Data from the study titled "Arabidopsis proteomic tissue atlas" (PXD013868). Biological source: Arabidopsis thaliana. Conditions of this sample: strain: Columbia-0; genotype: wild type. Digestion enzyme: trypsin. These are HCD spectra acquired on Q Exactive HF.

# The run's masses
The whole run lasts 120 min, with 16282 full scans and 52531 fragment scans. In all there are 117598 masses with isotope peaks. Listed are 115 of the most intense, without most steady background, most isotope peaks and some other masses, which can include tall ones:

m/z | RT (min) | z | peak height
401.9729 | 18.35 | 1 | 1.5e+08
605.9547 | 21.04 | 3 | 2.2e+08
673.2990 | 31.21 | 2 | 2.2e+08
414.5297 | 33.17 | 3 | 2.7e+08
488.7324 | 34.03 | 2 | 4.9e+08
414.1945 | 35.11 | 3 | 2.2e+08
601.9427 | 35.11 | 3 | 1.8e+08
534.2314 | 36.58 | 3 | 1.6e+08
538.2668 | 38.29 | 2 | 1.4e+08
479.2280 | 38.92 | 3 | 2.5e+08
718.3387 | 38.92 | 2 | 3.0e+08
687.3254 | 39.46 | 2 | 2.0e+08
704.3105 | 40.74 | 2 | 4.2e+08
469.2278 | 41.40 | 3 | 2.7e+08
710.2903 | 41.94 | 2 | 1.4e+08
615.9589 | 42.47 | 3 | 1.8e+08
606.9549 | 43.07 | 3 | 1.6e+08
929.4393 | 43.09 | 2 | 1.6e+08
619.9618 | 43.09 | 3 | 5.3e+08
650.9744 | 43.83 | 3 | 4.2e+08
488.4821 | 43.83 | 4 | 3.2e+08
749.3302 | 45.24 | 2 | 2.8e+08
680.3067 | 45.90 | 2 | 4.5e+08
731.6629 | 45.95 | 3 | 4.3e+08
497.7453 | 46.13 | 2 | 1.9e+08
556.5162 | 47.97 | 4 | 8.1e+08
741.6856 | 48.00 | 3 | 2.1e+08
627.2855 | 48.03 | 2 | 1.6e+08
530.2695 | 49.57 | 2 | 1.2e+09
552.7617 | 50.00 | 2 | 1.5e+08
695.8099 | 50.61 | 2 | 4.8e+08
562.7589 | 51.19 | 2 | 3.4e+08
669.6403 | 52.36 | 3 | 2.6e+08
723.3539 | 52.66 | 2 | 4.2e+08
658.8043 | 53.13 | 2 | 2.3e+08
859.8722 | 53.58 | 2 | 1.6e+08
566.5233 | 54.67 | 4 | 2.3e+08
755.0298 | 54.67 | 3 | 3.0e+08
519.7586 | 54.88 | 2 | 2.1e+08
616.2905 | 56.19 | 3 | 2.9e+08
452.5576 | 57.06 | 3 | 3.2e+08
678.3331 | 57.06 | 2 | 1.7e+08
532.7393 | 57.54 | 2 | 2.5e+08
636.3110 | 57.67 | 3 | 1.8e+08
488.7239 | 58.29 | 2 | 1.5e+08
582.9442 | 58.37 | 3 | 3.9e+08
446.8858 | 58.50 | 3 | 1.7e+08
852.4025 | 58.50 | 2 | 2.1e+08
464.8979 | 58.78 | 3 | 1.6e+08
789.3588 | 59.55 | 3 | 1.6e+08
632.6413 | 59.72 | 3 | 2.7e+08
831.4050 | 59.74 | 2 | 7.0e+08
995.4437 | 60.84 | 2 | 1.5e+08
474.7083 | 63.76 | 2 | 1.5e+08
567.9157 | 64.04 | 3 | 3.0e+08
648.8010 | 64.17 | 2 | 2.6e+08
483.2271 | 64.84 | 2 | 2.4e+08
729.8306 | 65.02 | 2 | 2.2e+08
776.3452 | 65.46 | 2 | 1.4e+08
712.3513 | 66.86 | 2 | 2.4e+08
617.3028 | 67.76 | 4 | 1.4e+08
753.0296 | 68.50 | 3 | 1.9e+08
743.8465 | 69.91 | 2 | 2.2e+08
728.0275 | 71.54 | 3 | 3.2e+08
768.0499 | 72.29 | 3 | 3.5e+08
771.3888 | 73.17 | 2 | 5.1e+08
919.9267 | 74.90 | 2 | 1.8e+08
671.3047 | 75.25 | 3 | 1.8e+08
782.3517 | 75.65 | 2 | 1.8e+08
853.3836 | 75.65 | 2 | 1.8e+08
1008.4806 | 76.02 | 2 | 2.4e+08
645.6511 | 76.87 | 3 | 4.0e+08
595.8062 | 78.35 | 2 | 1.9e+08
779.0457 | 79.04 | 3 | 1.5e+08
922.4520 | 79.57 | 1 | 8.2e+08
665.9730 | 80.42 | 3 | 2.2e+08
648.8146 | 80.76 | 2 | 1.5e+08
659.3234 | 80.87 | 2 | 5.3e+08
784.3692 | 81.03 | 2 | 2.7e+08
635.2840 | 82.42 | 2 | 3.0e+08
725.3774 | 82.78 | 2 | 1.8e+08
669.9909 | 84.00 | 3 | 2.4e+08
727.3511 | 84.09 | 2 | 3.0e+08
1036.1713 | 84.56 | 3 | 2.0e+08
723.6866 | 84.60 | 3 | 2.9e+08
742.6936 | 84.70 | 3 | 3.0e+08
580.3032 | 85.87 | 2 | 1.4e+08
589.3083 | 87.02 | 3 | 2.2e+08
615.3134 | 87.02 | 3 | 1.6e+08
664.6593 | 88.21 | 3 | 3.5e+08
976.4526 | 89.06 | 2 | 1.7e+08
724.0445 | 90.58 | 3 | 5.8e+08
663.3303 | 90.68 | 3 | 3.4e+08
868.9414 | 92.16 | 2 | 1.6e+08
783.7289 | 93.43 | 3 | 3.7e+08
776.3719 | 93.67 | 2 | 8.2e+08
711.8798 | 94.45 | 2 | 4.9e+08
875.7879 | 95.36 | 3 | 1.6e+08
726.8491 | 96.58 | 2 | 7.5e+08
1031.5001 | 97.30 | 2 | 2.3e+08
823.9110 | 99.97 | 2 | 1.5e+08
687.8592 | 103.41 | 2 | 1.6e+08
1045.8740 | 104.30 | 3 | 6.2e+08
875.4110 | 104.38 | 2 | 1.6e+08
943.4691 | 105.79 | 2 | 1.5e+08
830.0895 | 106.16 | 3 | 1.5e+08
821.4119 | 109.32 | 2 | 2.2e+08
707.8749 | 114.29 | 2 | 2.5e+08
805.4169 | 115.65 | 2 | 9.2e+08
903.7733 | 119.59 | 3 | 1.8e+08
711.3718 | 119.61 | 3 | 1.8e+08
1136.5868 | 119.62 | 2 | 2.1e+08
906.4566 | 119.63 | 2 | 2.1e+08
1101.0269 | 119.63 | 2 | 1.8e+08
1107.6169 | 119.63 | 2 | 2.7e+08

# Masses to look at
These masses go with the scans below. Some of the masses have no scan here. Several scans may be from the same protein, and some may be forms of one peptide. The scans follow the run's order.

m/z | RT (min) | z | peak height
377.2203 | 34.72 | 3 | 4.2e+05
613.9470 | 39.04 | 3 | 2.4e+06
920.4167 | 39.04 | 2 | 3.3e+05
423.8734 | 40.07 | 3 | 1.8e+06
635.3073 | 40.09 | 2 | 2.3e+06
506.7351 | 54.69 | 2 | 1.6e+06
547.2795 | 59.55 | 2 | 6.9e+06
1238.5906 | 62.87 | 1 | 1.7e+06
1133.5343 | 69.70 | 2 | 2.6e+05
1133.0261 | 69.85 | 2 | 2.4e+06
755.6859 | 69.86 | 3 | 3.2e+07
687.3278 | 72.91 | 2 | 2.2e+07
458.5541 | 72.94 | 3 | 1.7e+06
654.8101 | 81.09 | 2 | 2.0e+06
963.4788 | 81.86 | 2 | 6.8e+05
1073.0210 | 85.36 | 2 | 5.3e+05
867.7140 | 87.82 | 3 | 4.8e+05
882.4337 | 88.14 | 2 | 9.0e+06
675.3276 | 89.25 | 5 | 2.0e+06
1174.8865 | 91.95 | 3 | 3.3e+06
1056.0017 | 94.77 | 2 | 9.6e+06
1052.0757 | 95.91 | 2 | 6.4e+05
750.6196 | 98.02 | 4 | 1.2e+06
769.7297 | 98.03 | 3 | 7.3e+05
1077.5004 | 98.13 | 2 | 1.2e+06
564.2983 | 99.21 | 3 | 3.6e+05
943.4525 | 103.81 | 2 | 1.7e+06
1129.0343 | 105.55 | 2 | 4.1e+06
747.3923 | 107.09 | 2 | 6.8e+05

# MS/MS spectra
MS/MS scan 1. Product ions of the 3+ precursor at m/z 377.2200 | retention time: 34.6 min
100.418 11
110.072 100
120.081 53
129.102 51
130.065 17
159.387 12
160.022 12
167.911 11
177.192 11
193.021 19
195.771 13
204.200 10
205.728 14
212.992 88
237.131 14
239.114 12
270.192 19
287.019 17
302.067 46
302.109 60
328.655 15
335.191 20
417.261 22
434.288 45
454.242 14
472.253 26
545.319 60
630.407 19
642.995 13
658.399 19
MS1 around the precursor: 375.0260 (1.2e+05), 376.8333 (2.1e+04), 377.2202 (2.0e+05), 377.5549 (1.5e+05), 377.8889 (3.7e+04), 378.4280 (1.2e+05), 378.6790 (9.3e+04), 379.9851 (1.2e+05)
Putative peptide: RIFQIHTSK
ID confidence: almost certain, 99%
Other possibilities: none
Protein: 26S proteasome regulatory subunit 4 homolog A (RPT2A, Q9SZD4) (or a close relative)
Labelled peaks: H immonium at 110.07; F immonium at 120.08; y1-H2O at 129.10; b2 at 270.19; y3 at 335.19; b3 at 417.26; y4-H2O at 454.24; y4 at 472.25; b4 at 545.32; a5 at 630.41; b5 at 658.40

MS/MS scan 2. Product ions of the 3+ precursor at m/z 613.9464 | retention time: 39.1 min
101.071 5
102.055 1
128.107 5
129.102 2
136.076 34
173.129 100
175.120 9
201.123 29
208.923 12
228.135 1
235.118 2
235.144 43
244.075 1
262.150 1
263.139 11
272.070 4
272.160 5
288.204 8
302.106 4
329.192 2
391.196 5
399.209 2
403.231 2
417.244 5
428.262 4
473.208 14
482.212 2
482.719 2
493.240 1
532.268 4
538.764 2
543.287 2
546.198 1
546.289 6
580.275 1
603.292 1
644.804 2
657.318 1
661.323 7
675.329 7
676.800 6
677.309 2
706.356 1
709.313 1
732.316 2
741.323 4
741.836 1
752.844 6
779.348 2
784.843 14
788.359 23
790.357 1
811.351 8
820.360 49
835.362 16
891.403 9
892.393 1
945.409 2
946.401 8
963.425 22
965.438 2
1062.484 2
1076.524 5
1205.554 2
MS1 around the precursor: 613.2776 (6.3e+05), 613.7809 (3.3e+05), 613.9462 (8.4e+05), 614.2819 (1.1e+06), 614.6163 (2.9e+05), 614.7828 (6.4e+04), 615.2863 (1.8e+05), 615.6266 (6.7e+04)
Putative peptide: SIASEM(+15.99)EGKTEEEVER
ID confidence: almost certain, 99%
Other possibilities: none
Protein: ISWI chromatin-remodeling complex ATPase CHR17 (CHR17, F4JY24) (or a close relative)
Labelled peaks: E immonium at 102.06; a2 at 173.13; y1 at 175.12; b2 at 201.12; b3 at 272.16; y3 at 403.23; y4 at 532.27; y9^2+ at 538.76; y10^2+ at 603.29; y11-CH4SO^2+ at 644.80; y5 at 661.32; y11^2+ at 676.80; y12-H2O^2+ at 732.32; y12^2+ at 741.32; y13-CH4SO^2+ at 752.84; y13^2+ at 784.84; y14-CH4SO^2+ at 788.36; y6 at 790.36; y14-H2O^2+ at 811.35; y14^2+ at 820.36; y7 at 891.40; y9 at 1076.52; y10 at 1205.55
Probably mixed in: YVQC(+57.02)EEELR/2 at m/z 613.28, with b2 at 263.14; y2 at 288.20; b3 at 391.20; y3 at 417.24; y4 at 546.29; y5 at 675.33; y6 at 835.36; y7 at 963.43; y8 at 1062.48

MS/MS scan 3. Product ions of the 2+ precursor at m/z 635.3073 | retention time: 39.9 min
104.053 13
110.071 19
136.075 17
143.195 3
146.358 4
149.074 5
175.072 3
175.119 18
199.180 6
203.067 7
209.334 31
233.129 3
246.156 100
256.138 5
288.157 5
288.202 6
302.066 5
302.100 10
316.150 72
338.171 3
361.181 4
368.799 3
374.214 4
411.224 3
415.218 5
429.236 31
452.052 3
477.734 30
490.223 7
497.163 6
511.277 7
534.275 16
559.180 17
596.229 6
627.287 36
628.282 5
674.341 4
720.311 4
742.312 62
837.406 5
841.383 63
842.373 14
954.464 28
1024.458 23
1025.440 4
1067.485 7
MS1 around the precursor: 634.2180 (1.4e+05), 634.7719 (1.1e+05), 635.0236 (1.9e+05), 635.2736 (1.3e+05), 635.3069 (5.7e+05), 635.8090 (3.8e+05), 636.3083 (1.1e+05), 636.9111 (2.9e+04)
Putative peptide: SDILVDHEDAR
ID confidence: almost certain, 99%
Other possibilities: none
Protein: Uncharacterized protein T18B22.90 (T18B22.90, Q9M1N5)
Labelled peaks: H immonium at 110.07; a2 at 175.07; y1 at 175.12; b2 at 203.07; y2 at 246.16; a3 at 288.16; b3 at 316.15; y3 at 361.18; b4-H2O at 411.22; b4 at 429.24; y8^2+ at 477.73; y4 at 490.22; internal DHED at 497.16; y9^2+ at 534.28; y5 at 627.29; y6 at 742.31; y7 at 841.38; y8 at 954.46; b9 at 1024.46
Probably mixed in: MQHSNSHSSDPYVNDYYHQAR/4 at m/z 634.77, with y3 at 374.21; y4 at 511.28; y5 at 674.34; y6 at 837.41

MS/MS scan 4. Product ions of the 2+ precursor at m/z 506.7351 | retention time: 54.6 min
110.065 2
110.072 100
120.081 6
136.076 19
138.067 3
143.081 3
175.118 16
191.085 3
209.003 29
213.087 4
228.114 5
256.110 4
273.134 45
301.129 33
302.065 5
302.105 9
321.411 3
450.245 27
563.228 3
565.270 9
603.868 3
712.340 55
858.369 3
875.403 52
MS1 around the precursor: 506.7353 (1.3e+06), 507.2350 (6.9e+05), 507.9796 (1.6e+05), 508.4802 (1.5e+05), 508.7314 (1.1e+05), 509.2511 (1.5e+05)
Putative peptide: HYFDFQR
ID confidence: almost certain, 99%
Other possibilities: none
Protein: 4-hydroxy-3-methylbut-2-en-1-yl diphosphate synthase (ferredoxin), chloroplastic (ISPG, F4K0E8)
Labelled peaks: H immonium at 110.07; F immonium at 120.08; Y immonium at 136.08; y1 at 175.12; a2 at 273.13; b2 at 301.13; y3 at 450.25; b4 at 563.23; y4 at 565.27; y5 at 712.34; y6-NH3 at 858.37; y6 at 875.40

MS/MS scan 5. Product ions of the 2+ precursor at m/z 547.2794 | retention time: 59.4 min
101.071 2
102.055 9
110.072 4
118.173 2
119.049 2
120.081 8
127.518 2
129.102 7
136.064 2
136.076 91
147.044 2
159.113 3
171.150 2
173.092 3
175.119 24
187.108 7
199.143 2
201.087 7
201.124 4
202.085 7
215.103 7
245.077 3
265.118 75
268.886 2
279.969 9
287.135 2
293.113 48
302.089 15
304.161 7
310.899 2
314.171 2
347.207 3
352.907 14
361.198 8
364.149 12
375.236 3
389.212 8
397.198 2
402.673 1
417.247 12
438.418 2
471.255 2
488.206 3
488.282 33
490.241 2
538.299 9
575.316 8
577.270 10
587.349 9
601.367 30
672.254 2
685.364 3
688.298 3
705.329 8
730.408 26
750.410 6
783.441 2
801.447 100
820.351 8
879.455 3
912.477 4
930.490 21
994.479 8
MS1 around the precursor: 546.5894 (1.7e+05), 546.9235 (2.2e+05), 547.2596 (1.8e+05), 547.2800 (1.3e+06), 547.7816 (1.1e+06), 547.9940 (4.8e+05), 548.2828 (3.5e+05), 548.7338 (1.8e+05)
Putative peptide: YEAELALER
ID confidence: almost certain, 99%
Other possibilities: none
Protein: Ubiquitin-conjugating enzyme family protein (At1g51730, Q9C8I1)
Labelled peaks: E immonium at 102.06; Y immonium at 136.08; internal EA-CO at 173.09; y1 at 175.12; internal EA at 201.09; a2 at 265.12; y2-NH3 at 287.14; b2 at 293.11; y2 at 304.16; internal AEL at 314.17; b3 at 364.15; y3 at 417.25; y4-NH3 at 471.26; y4 at 488.28; y5 at 601.37; y6 at 730.41; y7-H2O at 783.44; y7 at 801.45; y8-H2O at 912.48; y8 at 930.49

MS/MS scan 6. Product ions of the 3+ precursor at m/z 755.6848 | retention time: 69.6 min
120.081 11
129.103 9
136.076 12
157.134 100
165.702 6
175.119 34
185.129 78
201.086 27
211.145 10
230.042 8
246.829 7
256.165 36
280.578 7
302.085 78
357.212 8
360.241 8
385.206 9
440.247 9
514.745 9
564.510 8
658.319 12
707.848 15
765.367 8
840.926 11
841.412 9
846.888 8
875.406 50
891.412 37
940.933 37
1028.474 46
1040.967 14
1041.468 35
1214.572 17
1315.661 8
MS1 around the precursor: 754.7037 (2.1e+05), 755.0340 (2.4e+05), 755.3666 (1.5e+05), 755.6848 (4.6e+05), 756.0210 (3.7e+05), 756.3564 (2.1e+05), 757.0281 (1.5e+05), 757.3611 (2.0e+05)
Putative peptide: ALAEMGYDVTSVHGNLTESDR
ID confidence: almost certain, 99%
Other possibilities: none
Protein: DEAD-box ATP-dependent RNA helicase 38 (RH38, Q93ZG7)
Labelled peaks: Y immonium at 136.08; a2 at 157.13; y1 at 175.12; b2 at 185.13; internal AE at 201.09; b3 at 256.17; a4 at 357.21; b4 at 385.21; y9^2+ at 514.75; y12^2+ at 658.32; y13^2+ at 707.85; y14^2+ at 765.37; y15^2+ at 846.89; y16^2+ at 875.41; y8 at 891.41; y17^2+ at 940.93; y9 at 1028.47; y19^2+ at 1040.97; y19^2+ M+1 at 1041.47; y11 at 1214.57

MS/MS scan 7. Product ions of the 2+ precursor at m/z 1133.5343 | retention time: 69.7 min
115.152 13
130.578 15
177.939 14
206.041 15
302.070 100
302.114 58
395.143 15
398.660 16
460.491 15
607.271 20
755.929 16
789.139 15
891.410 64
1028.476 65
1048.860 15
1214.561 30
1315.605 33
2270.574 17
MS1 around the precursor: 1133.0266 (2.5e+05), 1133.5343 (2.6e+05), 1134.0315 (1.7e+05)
Putative peptide: ALAEMGYDVTSVHGNLTESDR at M+1
ID confidence: highly likely, 90%
Other possibilities: none
Protein: DEAD-box ATP-dependent RNA helicase 38 (RH38, Q93ZG7)
Labelled peaks: y5 at 607.27; y8 at 891.41; y9 at 1028.48; y11 at 1214.56; y12 at 1315.61

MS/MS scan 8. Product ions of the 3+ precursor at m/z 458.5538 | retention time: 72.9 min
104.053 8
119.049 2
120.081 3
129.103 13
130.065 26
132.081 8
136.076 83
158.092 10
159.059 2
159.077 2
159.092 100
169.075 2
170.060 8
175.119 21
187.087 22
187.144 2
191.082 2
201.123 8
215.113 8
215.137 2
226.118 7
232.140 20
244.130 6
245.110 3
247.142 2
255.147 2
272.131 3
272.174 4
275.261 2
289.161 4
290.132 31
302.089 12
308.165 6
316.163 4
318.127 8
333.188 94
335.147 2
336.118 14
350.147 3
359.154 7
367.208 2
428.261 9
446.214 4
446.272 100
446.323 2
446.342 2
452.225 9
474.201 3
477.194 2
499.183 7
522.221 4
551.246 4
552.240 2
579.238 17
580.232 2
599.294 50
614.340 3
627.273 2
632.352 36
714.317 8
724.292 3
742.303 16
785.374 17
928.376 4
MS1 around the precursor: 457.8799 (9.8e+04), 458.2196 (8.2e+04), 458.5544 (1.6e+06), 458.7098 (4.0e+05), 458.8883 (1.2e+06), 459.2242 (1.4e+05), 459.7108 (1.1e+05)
Putative peptide: DKDGYYWLTGR
ID confidence: almost certain, 98%
Other possibilities: none
Protein: Acetyl-coenzyme A synthetase, chloroplastic/glyoxysomal (ACS, B9DGD6)
Labelled peaks: Y immonium at 136.08; y1-NH3 at 158.09; internal TG at 159.08; W immonium at 159.09; y1 at 175.12; internal LT-CO at 187.14; y2-NH3 at 215.11; internal LT at 215.14; b2-H2O at 226.12; y2 at 232.14; b2 at 244.13; y5-NH3^2+ at 308.17; y3-NH3 at 316.16; y3 at 333.19; internal DGY at 336.12; internal YW at 350.15; b3 at 359.15; y4-H2O at 428.26; y4 at 446.27; internal DGYY at 499.18; a5 at 551.25; b5 at 579.24; y5-H2O at 614.34; y5 at 632.35; b6-H2O at 724.29; b6 at 742.30; b7 at 928.38

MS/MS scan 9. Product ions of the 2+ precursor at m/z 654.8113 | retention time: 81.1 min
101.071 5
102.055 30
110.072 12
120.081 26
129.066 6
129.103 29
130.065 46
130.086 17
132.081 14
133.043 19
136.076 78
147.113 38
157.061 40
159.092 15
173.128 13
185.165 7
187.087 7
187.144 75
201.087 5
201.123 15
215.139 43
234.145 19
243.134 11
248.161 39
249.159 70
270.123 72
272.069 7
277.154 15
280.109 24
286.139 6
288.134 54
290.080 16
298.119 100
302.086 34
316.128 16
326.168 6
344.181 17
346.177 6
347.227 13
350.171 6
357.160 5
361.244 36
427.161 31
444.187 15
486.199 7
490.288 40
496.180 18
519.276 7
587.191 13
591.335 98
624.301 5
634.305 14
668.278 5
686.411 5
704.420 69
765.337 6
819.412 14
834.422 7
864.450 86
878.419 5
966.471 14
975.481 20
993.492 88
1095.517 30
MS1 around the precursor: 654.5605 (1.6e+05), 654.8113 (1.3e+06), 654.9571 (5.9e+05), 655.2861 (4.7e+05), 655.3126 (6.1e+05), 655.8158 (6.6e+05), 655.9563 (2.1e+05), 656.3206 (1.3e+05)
Putative peptide: EWEC(+57.02)LTELTK
ID confidence: almost certain, 99%
Other possibilities: none
Protein: FAD synthase (C24_LOCUS21036, A0A5S9Y1A7)
Labelled peaks: a1 at 102.06; y1-H2O at 129.10; y1-NH3 at 130.09; C(cam) immonium at 133.04; y1 at 147.11; W immonium at 159.09; internal LT-CO at 187.14; internal LT at 215.14; internal EL at 243.13; y2 at 248.16; internal EC(+57.02)-H2O at 272.07; a2 at 288.13; internal EC(+57.02) at 290.08; b2-H2O at 298.12; b2 at 316.13; internal LTE-H2O at 326.17; internal LTE at 344.18; y3 at 361.24; b3-H2O at 427.16; y4 at 490.29; b4-H2O at 587.19; y5 at 591.34; y6-H2O at 686.41; y6 at 704.42; y7 at 864.45; y8-H2O at 975.48; y8 at 993.49

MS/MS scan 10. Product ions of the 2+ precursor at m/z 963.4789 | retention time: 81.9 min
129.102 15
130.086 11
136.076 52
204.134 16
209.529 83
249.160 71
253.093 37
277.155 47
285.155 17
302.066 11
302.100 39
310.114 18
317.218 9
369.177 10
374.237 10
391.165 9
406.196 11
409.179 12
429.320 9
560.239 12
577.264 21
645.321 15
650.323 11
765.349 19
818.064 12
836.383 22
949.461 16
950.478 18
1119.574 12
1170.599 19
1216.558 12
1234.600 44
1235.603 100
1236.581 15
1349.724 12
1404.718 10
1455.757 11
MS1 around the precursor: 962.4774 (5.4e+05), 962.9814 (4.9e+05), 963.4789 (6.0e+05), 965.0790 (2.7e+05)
Putative peptide: LYENGIN(+0.98)GILADEM(+15.99)GLGK at M+2
ID confidence: highly likely, 90%
Other possibilities: none
Protein: ISWI chromatin-remodeling complex ATPase CHR17 (CHR17, F4JY24) (or a close relative)
Labelled peaks: y1-H2O at 129.10; y1-NH3 at 130.09; Y immonium at 136.08; y2 at 204.13; a2 at 249.16; b2 at 277.16; internal NGI at 285.16; y3 at 317.22; y4 at 374.24; b3 at 406.20; b5-NH3 at 560.24; b5 at 577.26; y6 at 650.32; y7 at 765.35; y8 at 836.38; y9 at 949.46; y11 at 1119.57; y12-CH4SO at 1170.60; y12 at 1234.60; y12 M+1 at 1235.60; y14 at 1404.72

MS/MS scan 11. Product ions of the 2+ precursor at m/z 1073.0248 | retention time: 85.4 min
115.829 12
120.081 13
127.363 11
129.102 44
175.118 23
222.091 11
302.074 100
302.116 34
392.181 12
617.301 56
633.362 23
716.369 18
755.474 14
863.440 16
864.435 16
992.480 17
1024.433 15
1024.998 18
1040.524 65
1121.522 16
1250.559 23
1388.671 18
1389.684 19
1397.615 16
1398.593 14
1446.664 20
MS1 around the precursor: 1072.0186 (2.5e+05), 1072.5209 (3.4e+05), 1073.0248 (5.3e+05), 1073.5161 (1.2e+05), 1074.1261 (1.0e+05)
Putative peptide: IKDYLLM(+15.99)EEEFVANQER at M+2
ID confidence: almost certain, 98%
Other possibilities: none
Protein: 26S proteasome regulatory subunit 4 homolog A (RPT2A, Q9SZD4) (or a close relative)
Labelled peaks: F immonium at 120.08; y1 at 175.12; internal DYL at 392.18; y5 at 617.30; b5 at 633.36; y6 at 716.37; y7 at 863.44; y7 M+1 at 864.44; y8 at 992.48; y9 at 1121.52; y10 at 1250.56

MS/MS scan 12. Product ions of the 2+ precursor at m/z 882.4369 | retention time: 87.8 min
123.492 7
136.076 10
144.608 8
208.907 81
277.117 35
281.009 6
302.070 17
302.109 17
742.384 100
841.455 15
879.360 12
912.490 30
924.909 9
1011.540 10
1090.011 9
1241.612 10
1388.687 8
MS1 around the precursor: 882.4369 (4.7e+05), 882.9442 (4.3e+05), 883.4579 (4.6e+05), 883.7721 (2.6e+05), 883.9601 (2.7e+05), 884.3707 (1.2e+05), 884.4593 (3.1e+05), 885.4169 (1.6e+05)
Putative peptide: FEVFDDVAVPENNIR
ID confidence: almost certain, 99%
Other possibilities: none
Protein: Nuclease (At4g29780, Q84J48)
Labelled peaks: b2 at 277.12; y6 at 742.38; y7 at 841.46; y8 at 912.49; y9 at 1011.54; y11 at 1241.61; y12 at 1388.69

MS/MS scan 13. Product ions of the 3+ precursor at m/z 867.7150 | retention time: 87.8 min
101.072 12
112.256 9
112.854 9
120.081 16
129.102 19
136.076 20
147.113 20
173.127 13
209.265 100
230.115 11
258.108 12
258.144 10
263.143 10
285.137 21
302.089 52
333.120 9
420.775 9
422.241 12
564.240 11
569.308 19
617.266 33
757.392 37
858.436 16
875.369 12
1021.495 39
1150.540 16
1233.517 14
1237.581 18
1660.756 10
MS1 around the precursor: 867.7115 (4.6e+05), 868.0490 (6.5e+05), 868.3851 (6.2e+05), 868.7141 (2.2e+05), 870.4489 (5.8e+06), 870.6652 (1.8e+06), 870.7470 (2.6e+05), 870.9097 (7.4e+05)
Putative peptide: FHTTMEQTQEMSEYTSTFFQK
ID confidence: almost certain, 99%
Other possibilities: none
Protein: Kinesin-like protein KIN-5C (KIN5C, P82266)
Labelled peaks: Q immonium at 101.07; F immonium at 120.08; y1-H2O at 129.10; Y immonium at 136.08; y1 at 147.11; internal QT at 230.12; internal EQ at 258.11; y2-NH3 at 258.14; b2 at 285.14; y3 at 422.24; y4 at 569.31; b10^2+ at 617.27; y6 at 757.39; y7 at 858.44; b7 at 875.37; y8 at 1021.50; y9 at 1150.54; b10 at 1233.52; y10 at 1237.58

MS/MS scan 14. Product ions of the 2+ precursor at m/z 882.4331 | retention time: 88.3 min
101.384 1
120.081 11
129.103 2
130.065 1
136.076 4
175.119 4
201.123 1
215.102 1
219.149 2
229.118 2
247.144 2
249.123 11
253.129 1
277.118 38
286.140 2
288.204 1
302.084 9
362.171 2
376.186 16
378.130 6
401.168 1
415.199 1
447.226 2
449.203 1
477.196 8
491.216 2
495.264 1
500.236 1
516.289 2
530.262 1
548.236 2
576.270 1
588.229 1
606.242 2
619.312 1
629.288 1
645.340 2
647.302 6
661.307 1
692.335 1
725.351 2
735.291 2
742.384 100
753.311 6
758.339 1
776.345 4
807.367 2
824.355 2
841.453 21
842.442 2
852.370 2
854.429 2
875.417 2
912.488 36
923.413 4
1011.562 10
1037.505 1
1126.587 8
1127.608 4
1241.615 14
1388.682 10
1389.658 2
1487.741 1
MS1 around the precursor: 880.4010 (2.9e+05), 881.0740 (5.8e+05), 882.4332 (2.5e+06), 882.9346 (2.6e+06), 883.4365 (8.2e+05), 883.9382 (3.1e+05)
Same precursor as scan 12. Shared peaks include that scan's b2, y6, y7, y8, y9, y11 and y12.
Putative peptide: FEVFDDVAVPENNIR
ID confidence: almost certain, 99%
Other possibilities: none
Protein: Nuclease (At4g29780, Q84J48)
Labelled peaks: F immonium at 120.08; y1 at 175.12; internal EV-CO at 201.12; internal DV at 215.10; internal VF-CO at 219.15; internal EV at 229.12; internal VF at 247.14; a2 at 249.12; b2 at 277.12; internal DVA at 286.14; y2 at 288.20; internal VFD at 362.17; b3 at 376.19; internal FDD at 378.13; internal DDVA at 401.17; internal VFDD at 477.20; internal EVFD at 491.22; y4 at 516.29; y5 at 645.34; y6-NH3 at 725.35; b6-H2O at 735.29; y6 at 742.38; b6 at 753.31; y7 at 841.45; b7 at 852.37; y8 at 912.49; b8 at 923.41; y9 at 1011.56; y10 at 1126.59; y11 at 1241.62; y12 at 1388.68; y13 at 1487.74

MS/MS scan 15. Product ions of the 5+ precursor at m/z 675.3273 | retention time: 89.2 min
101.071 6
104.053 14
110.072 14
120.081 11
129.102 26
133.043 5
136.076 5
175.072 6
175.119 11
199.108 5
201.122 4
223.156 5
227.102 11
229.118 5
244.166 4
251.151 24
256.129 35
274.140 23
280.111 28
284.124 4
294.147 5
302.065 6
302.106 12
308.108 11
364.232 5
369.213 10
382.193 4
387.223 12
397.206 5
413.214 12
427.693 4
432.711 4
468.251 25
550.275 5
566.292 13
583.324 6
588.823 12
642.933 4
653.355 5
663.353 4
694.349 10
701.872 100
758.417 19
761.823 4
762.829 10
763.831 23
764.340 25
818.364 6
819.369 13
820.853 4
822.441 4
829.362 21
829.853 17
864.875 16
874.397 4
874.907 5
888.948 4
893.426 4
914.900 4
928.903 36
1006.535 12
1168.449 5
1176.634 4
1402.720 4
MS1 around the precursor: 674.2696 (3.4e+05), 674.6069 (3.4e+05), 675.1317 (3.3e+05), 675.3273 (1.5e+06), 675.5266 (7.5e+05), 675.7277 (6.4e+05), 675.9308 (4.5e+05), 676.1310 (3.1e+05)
Putative peptide: HLISDQC(+57.02)TGDRNEMAQLPEGITELLHHEK at M+1
ID confidence: almost certain, 99%
Other possibilities: none
Protein: FAD synthase (C24_LOCUS21036, A0A5S9Y1A7)
Labelled peaks: Q immonium at 101.07; M immonium at 104.05; H immonium at 110.07; y1-H2O at 129.10; C(cam) immonium at 133.04; internal PE-CO at 199.11; internal IS at 201.12; a2 at 223.16; internal PE at 227.10; b2 at 251.15; internal PEG at 284.12; b3 at 364.23; internal LPEG at 397.21; y3 at 413.21; b7^2+ at 427.69; y12^3+ at 468.25; y4 at 550.28; b5 at 566.29; y10^2+ at 588.82; y11^2+ at 653.36; y5 at 663.35; b6 at 694.35; y12^2+ at 701.87; y13^2+ at 758.42; b13^2+ at 763.83; b13^2+ M+1 at 764.34; b14-NH3^2+ at 820.85; y14^2+ at 822.44; b14^2+ at 829.36; b15^2+ at 864.88; y23^3+ at 893.43; b16^2+ at 928.90; y8 at 1006.54; y10 at 1176.63; y12 at 1402.72

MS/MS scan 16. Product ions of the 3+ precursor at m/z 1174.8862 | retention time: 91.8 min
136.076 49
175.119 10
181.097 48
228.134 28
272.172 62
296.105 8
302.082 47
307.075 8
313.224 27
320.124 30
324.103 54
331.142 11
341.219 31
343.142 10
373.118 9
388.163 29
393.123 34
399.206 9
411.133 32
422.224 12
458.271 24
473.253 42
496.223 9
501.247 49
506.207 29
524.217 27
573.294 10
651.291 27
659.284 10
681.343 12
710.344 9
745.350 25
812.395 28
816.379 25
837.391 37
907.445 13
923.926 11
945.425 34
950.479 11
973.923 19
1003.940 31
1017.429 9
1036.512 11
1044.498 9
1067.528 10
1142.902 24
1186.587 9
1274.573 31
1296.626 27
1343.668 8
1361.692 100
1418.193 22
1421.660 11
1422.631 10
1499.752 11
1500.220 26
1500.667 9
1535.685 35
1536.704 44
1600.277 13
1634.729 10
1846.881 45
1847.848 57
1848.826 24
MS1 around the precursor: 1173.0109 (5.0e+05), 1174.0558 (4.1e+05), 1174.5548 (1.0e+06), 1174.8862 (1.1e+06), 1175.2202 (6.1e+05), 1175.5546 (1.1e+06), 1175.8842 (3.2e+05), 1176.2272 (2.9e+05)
Putative peptide: YC(+57.02)SLYDQGYTSIGSIHDTVPNSLLSVNDTSSK at M+1
ID confidence: highly likely, 90%
Other possibilities: none
Protein: FAD synthase (C24_LOCUS21036, A0A5S9Y1A7)
Labelled peaks: Y immonium at 136.08; a2 at 296.11; b2 at 324.10; b3-H2O at 393.12; b3 at 411.13; y4 at 422.22; a4 at 496.22; b4-H2O at 506.21; b4 at 524.22; y6 at 651.29; y13^2+ at 681.34; y8 at 837.39; y17^2+ at 907.45; y9 at 950.48; y23^2+ at 1186.59; y25^2+ at 1296.63; y13-H2O at 1343.67; y13 at 1361.69; y27^2+ at 1418.19

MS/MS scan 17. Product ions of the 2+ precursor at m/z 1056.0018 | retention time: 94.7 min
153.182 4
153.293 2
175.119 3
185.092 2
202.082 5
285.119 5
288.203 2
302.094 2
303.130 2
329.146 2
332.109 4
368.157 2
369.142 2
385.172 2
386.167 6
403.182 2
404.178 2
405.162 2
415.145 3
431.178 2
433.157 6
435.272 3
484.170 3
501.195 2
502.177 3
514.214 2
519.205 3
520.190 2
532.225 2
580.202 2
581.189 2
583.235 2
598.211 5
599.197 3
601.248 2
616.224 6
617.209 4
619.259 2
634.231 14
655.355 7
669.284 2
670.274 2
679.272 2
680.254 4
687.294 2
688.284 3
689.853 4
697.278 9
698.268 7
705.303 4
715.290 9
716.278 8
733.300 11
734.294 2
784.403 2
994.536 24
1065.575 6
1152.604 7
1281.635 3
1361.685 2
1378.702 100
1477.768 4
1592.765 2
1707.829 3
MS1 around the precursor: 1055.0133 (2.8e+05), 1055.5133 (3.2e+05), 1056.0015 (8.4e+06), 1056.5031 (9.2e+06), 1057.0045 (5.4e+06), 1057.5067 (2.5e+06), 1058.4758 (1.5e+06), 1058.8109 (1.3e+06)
Putative peptide: NSTTDDVPESAPLEGYFLR
ID confidence: almost certain, 99%
Other possibilities: none
Protein: Carbon catabolite repressor protein 4 homolog 2 (CCR4-2, Q9M2F8)
Labelled peaks: y1 at 175.12; b2 at 202.08; b3-H2O at 285.12; y2 at 288.20; b3 at 303.13; internal TDD at 332.11; internal PESA at 385.17; b4-H2O at 386.17; b4 at 404.18; internal STTD at 405.16; internal TDDV at 431.18; internal TTDD at 433.16; y3 at 435.27; b5-H2O at 501.20; b5-NH3 at 502.18; b5 at 519.21; b6-H2O at 616.22; b6-NH3 at 617.21; b6 at 634.23; y5 at 655.36; y12^2+ at 689.85; a7 at 705.30; b7-H2O at 715.29; b7-NH3 at 716.28; b7 at 733.30; y6 at 784.40; y8 at 994.54; y9 at 1065.58; y10 at 1152.60; y12-NH3 at 1361.69; y12 at 1378.70; y13 at 1477.77; y15 at 1707.83

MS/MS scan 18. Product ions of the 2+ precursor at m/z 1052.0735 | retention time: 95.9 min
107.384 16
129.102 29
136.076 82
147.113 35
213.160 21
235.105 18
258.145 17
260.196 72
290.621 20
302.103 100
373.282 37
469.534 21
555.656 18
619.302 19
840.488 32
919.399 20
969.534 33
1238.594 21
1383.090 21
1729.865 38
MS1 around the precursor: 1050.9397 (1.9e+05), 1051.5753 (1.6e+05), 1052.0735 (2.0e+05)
Putative peptide: LVVSLRGDEPYEELEILK at M+1
ID confidence: highly likely, 90%
Other possibilities: none
Protein: 4-hydroxy-3-methylbut-2-en-1-yl diphosphate synthase (ferredoxin), chloroplastic (ISPG, F4K0E8)
Labelled peaks: y1-H2O at 129.10; Y immonium at 136.08; y1 at 147.11; b2 at 213.16; y2 at 260.20; y3 at 373.28; b8 at 840.49; b9 at 969.53; b15 at 1729.87

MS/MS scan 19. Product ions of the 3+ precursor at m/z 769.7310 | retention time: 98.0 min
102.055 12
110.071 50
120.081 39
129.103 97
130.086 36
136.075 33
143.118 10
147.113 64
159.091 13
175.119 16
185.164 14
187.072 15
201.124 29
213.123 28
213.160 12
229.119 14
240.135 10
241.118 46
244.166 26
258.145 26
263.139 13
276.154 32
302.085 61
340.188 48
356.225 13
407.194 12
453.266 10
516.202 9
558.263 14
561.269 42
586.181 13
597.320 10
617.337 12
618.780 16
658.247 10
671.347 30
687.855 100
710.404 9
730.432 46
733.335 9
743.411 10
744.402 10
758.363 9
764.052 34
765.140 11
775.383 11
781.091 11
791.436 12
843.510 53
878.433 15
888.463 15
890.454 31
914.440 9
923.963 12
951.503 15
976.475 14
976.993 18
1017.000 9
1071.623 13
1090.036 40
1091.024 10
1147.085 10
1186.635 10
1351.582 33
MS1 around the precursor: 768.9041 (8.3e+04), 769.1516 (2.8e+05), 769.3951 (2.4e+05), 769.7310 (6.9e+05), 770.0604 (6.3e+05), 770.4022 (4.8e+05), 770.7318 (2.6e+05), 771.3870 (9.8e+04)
Putative peptide: KGAVFNLLLDDGWDKEVMEK
ID confidence: almost certain, 99%
Other possibilities: none
Protein: DEAD-box ATP-dependent RNA helicase 38 (RH38, Q93ZG7)
Labelled peaks: E immonium at 102.06; b3-H2O^2+ at 120.08; y1-H2O at 129.10; y1-NH3 at 130.09; y1 at 147.11; W immonium at 159.09; b3-NH3 at 240.14; y2-H2O at 258.15; y2 at 276.15; b4 at 356.23; y3 at 407.19; y9^2+ at 561.27; b6 at 617.34; y10^2+ at 618.78; b7 at 730.43; precursor-NH3^3+ at 764.05; b8 at 843.51; y7 at 878.43; y16^2+ at 976.48; y17-H2O^2+ at 1017.00; b10 at 1071.62; y19^2+ at 1090.04; b11 at 1186.64; y11 at 1351.58

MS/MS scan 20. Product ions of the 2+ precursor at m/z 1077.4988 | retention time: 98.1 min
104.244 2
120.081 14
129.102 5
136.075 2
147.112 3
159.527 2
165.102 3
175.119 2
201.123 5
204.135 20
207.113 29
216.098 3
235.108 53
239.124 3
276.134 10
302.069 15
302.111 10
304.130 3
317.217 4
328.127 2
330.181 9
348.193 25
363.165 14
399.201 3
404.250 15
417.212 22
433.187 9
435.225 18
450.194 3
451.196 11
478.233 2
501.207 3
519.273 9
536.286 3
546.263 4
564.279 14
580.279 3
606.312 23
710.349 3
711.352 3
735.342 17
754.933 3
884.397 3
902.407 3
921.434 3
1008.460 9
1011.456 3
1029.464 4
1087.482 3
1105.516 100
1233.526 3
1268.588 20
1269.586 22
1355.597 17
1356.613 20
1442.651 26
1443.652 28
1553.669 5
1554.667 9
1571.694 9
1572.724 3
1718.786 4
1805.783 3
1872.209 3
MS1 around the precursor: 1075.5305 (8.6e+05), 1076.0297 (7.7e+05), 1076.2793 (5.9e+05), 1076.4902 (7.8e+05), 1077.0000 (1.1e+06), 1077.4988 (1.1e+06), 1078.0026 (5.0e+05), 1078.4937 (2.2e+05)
Putative peptide: SFLSFQSSYPSWESDSLGK at M+2
ID confidence: almost certain, 98%
Other possibilities: none
Protein: Autophagy-related protein 9 (ATG9, Q8RUS5)
Labelled peaks: F immonium at 120.08; y1-H2O at 129.10; Y immonium at 136.08; y1 at 147.11; internal LS at 201.12; y2 at 204.14; a2 at 207.11; internal QS at 216.10; b2 at 235.11; internal FQ at 276.13; y3 at 317.22; b3-H2O at 330.18; b3 at 348.19; internal SFQ at 363.17; y4 at 404.25; b4-H2O at 417.21; b4 at 435.23; y5 at 519.27; b5-H2O at 564.28; y6 at 606.31; b6 at 710.35; b6 M+1 at 711.35; y7 at 735.34; b8 at 884.40; y8 at 921.43; y9 at 1008.46; b9-H2O at 1029.46; y10 at 1105.52; y11 at 1268.59; y11 M+1 at 1269.59; y12 at 1355.60; y13 at 1442.65; y13 M+1 at 1443.65; y14-NH3 at 1553.67; y14-NH3 M+1 at 1554.67

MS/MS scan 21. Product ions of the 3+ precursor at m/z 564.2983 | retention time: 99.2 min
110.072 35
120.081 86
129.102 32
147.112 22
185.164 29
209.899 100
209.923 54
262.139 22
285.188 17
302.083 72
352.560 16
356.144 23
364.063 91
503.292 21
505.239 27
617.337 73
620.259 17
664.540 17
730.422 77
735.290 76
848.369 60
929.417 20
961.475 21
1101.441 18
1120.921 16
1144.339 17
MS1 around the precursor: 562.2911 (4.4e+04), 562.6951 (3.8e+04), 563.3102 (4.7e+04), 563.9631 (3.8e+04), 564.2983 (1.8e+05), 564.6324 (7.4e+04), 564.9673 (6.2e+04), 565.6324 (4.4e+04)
Relative to scan 19, this peptide measures about 616.30 Da lighter. The peaks in common include scan 19's b6, b7 and y1. Moved by the same mass: that scan's y7 to 262.14 (y2 here), y11 to 735.29 (y6 here).
Putative peptide: KGAVFNLLLDDGWDK
ID confidence: almost certain, 99%
Other possibilities: none
Protein: DEAD-box ATP-dependent RNA helicase 38 (RH38, Q93ZG7)
Labelled peaks: b3-H2O^2+ at 120.08; y1-H2O at 129.10; y1 at 147.11; y2 at 262.14; b5 at 503.29; y4 at 505.24; b6 at 617.34; y5 at 620.26; b7 at 730.42; y6 at 735.29; y7 at 848.37; y8 at 961.48

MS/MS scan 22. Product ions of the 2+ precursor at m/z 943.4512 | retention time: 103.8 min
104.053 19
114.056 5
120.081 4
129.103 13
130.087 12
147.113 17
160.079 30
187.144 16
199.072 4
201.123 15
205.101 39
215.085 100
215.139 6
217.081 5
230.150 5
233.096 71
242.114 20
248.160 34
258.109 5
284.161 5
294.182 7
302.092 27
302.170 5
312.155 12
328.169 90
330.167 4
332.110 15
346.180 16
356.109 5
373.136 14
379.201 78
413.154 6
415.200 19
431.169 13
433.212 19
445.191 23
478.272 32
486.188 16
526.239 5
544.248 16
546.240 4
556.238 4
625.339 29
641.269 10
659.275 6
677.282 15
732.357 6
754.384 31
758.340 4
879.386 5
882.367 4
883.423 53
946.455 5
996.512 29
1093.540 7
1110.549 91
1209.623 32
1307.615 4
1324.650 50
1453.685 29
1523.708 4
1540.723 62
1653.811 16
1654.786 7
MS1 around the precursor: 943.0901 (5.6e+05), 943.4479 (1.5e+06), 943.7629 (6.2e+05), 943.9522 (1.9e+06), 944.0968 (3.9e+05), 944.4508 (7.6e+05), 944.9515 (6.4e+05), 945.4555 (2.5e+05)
Putative peptide: MTLSEDVNLEEFVMTK
ID confidence: almost certain, 99%
Other possibilities: none
Protein: 26S proteasome regulatory subunit 4 homolog A (RPT2A, Q9SZD4)
Labelled peaks: M immonium at 104.05; F immonium at 120.08; y1-H2O at 129.10; y1-NH3 at 130.09; y1 at 147.11; internal TL-CO at 187.14; internal SE-H2O at 199.07; internal LS at 201.12; a2 at 205.10; b2-H2O at 215.09; internal TL at 215.14; internal SE at 217.08; y2-H2O at 230.15; b2 at 233.10; y2 at 248.16; internal TLS-H2O at 284.16; internal TLS at 302.17; internal LSE-H2O at 312.16; b3-H2O at 328.17; internal LSE at 330.17; internal SED at 332.11; b3 at 346.18; y3 at 379.20; b4-H2O at 415.20; b4 at 433.21; internal LSED at 445.19; y4 at 478.27; b5-H2O at 544.25; y5 at 625.34; b6-H2O at 659.28; b6 at 677.28; y6 at 754.38; b7-H2O at 758.34; y7 at 883.42; y8 at 996.51; y9 at 1110.55; y10 at 1209.62; y11-NH3 at 1307.62; y11 at 1324.65; y12 at 1453.69; y13-NH3 at 1523.71; y13 at 1540.72; y14 at 1653.81

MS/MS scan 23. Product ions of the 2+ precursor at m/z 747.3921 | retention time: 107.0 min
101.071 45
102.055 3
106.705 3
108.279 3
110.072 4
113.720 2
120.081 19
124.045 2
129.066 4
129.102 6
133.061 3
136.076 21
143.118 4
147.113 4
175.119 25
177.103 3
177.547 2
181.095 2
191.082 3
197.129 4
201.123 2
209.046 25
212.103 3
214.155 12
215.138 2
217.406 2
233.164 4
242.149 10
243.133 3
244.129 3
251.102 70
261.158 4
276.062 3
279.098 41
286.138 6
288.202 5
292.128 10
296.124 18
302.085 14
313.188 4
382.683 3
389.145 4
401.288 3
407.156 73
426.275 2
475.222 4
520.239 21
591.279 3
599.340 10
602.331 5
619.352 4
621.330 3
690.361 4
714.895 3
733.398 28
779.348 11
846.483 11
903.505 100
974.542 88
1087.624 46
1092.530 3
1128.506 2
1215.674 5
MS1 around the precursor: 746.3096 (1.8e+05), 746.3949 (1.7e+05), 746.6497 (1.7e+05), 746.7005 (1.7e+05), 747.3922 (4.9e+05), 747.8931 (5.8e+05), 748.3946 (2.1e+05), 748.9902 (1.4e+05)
Putative peptide: DYQLAGLNW(+31.99)LIR
ID confidence: highly likely, 90%
Other possibilities: none
Protein: ISWI chromatin-remodeling complex ATPase CHR17 (CHR17, F4JY24) (or a close relative)
Labelled peaks: Q immonium at 101.07; internal AG at 129.07; Y immonium at 136.08; y1 at 175.12; internal QL-CO at 214.16; internal QL at 242.15; a2 at 251.10; b2 at 279.10; y2 at 288.20; internal YQ at 292.13; internal QLA at 313.19; b3-H2O at 389.15; y3 at 401.29; b3 at 407.16; b4 at 520.24; b5 at 591.28; y4-NH3 at 602.33; y4 at 619.35; y5 at 733.40; y6 at 846.48; y7 at 903.51; y8 at 974.54; y9 at 1087.62; y10 at 1215.67

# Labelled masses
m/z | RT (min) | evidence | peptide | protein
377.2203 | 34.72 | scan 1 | RIFQIHTSK | RPT2A (or a close relative)
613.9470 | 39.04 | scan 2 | SIASEM(+15.99)EGKTEEEVER | CHR17 (or a close relative)
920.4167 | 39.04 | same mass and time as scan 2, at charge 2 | SIASEM(+15.99)EGKTEEEVER | CHR17 (or a close relative)
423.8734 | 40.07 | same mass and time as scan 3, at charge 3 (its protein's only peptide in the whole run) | SDILVDHEDAR | T18B22.90 (rests on one peptide)
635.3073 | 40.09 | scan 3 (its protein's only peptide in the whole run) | SDILVDHEDAR | T18B22.90 (rests on one peptide)
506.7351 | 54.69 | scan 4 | HYFDFQR | ISPG
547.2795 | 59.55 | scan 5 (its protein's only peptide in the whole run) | YEAELALER | Ubiquitin-conjugating enzyme family protein (Q9C8I1) (rests on one peptide)
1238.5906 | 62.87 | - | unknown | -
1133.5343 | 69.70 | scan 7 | ALAEMGYDVTSVHGNLTESDR at M+1 | RH38
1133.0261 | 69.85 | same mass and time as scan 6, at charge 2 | ALAEMGYDVTSVHGNLTESDR | RH38
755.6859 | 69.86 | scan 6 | ALAEMGYDVTSVHGNLTESDR | RH38
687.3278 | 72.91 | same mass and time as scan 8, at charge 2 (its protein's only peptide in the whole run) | DKDGYYWLTGR | ACS (rests on one peptide)
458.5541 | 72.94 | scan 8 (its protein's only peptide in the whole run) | DKDGYYWLTGR | ACS (rests on one peptide)
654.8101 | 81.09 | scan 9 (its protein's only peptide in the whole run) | EWEC(+57.02)LTELTK | FAD synthase (A0A5S9Y1A7) (rests on one peptide)
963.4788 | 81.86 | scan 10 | LYENGIN(+0.98)GILADEM(+15.99)GLGK at M+2 | CHR17 (or a close relative)
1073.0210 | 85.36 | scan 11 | IKDYLLM(+15.99)EEEFVANQER at M+2 | RPT2A (or a close relative)
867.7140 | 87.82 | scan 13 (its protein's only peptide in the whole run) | FHTTMEQTQEMSEYTSTFFQK | KIN5C (rests on one peptide)
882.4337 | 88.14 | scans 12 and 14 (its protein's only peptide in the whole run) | FEVFDDVAVPENNIR | Nuclease (Q84J48) (rests on one peptide)
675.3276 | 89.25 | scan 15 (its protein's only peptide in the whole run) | HLISDQC(+57.02)TGDRNEMAQLPEGITELLHHEK at M+1 | FAD synthase (A0A5S9Y1A7) (rests on one peptide)
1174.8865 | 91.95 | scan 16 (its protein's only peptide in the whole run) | YC(+57.02)SLYDQGYTSIGSIHDTVPNSLLSVNDTSSK at M+1 | FAD synthase (A0A5S9Y1A7) (rests on one peptide)
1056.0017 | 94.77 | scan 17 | NSTTDDVPESAPLEGYFLR | CCR4-2
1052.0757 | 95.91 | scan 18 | LVVSLRGDEPYEELEILK at M+1 | ISPG
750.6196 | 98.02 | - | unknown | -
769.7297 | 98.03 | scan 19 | KGAVFNLLLDDGWDKEVMEK | RH38
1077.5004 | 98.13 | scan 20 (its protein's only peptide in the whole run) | SFLSFQSSYPSWESDSLGK at M+2 | ATG9 (rests on one peptide)
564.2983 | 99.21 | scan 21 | KGAVFNLLLDDGWDK | RH38
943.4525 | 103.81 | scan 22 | MTLSEDVNLEEFVMTK | RPT2A
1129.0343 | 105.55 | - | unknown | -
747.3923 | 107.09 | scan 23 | DYQLAGLNW(+31.99)LIR | CHR17 (or a close relative)

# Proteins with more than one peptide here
- Scans 1, 11 and 22: 3 peptides of 26S proteasome regulatory subunit 4 homolog A (RPT2A, Q9SZD4). These scans cover residues 71-87 and 366-390 of its 443 residues. 2 of the peptides could also come from a close relative.
- Scans 2, 10 and 23: 3 peptides of ISWI chromatin-remodeling complex ATPase CHR17 (CHR17, F4JY24). These scans cover residues 196-225 and 872-887 of its 1069 residues. Each could also come from a close relative.
- Scans 4 and 18: 2 peptides of 4-hydroxy-3-methylbut-2-en-1-yl diphosphate synthase (ferredoxin), chloroplastic (ISPG, F4K0E8). These scans cover residues 382-388 and 517-534 of its 741 residues.
- Scans 6, 7, 19 and 21: 3 peptides of DEAD-box ATP-dependent RNA helicase 38 (RH38, Q93ZG7). These scans cover residues 359-379 and 444-463 of its 496 residues.
- Scans 9, 15 and 16: 3 peptides of FAD synthase (C24_LOCUS21036, A0A5S9Y1A7). These scans cover residues 182-213, 353-381 and 406-415 of its 497 residues.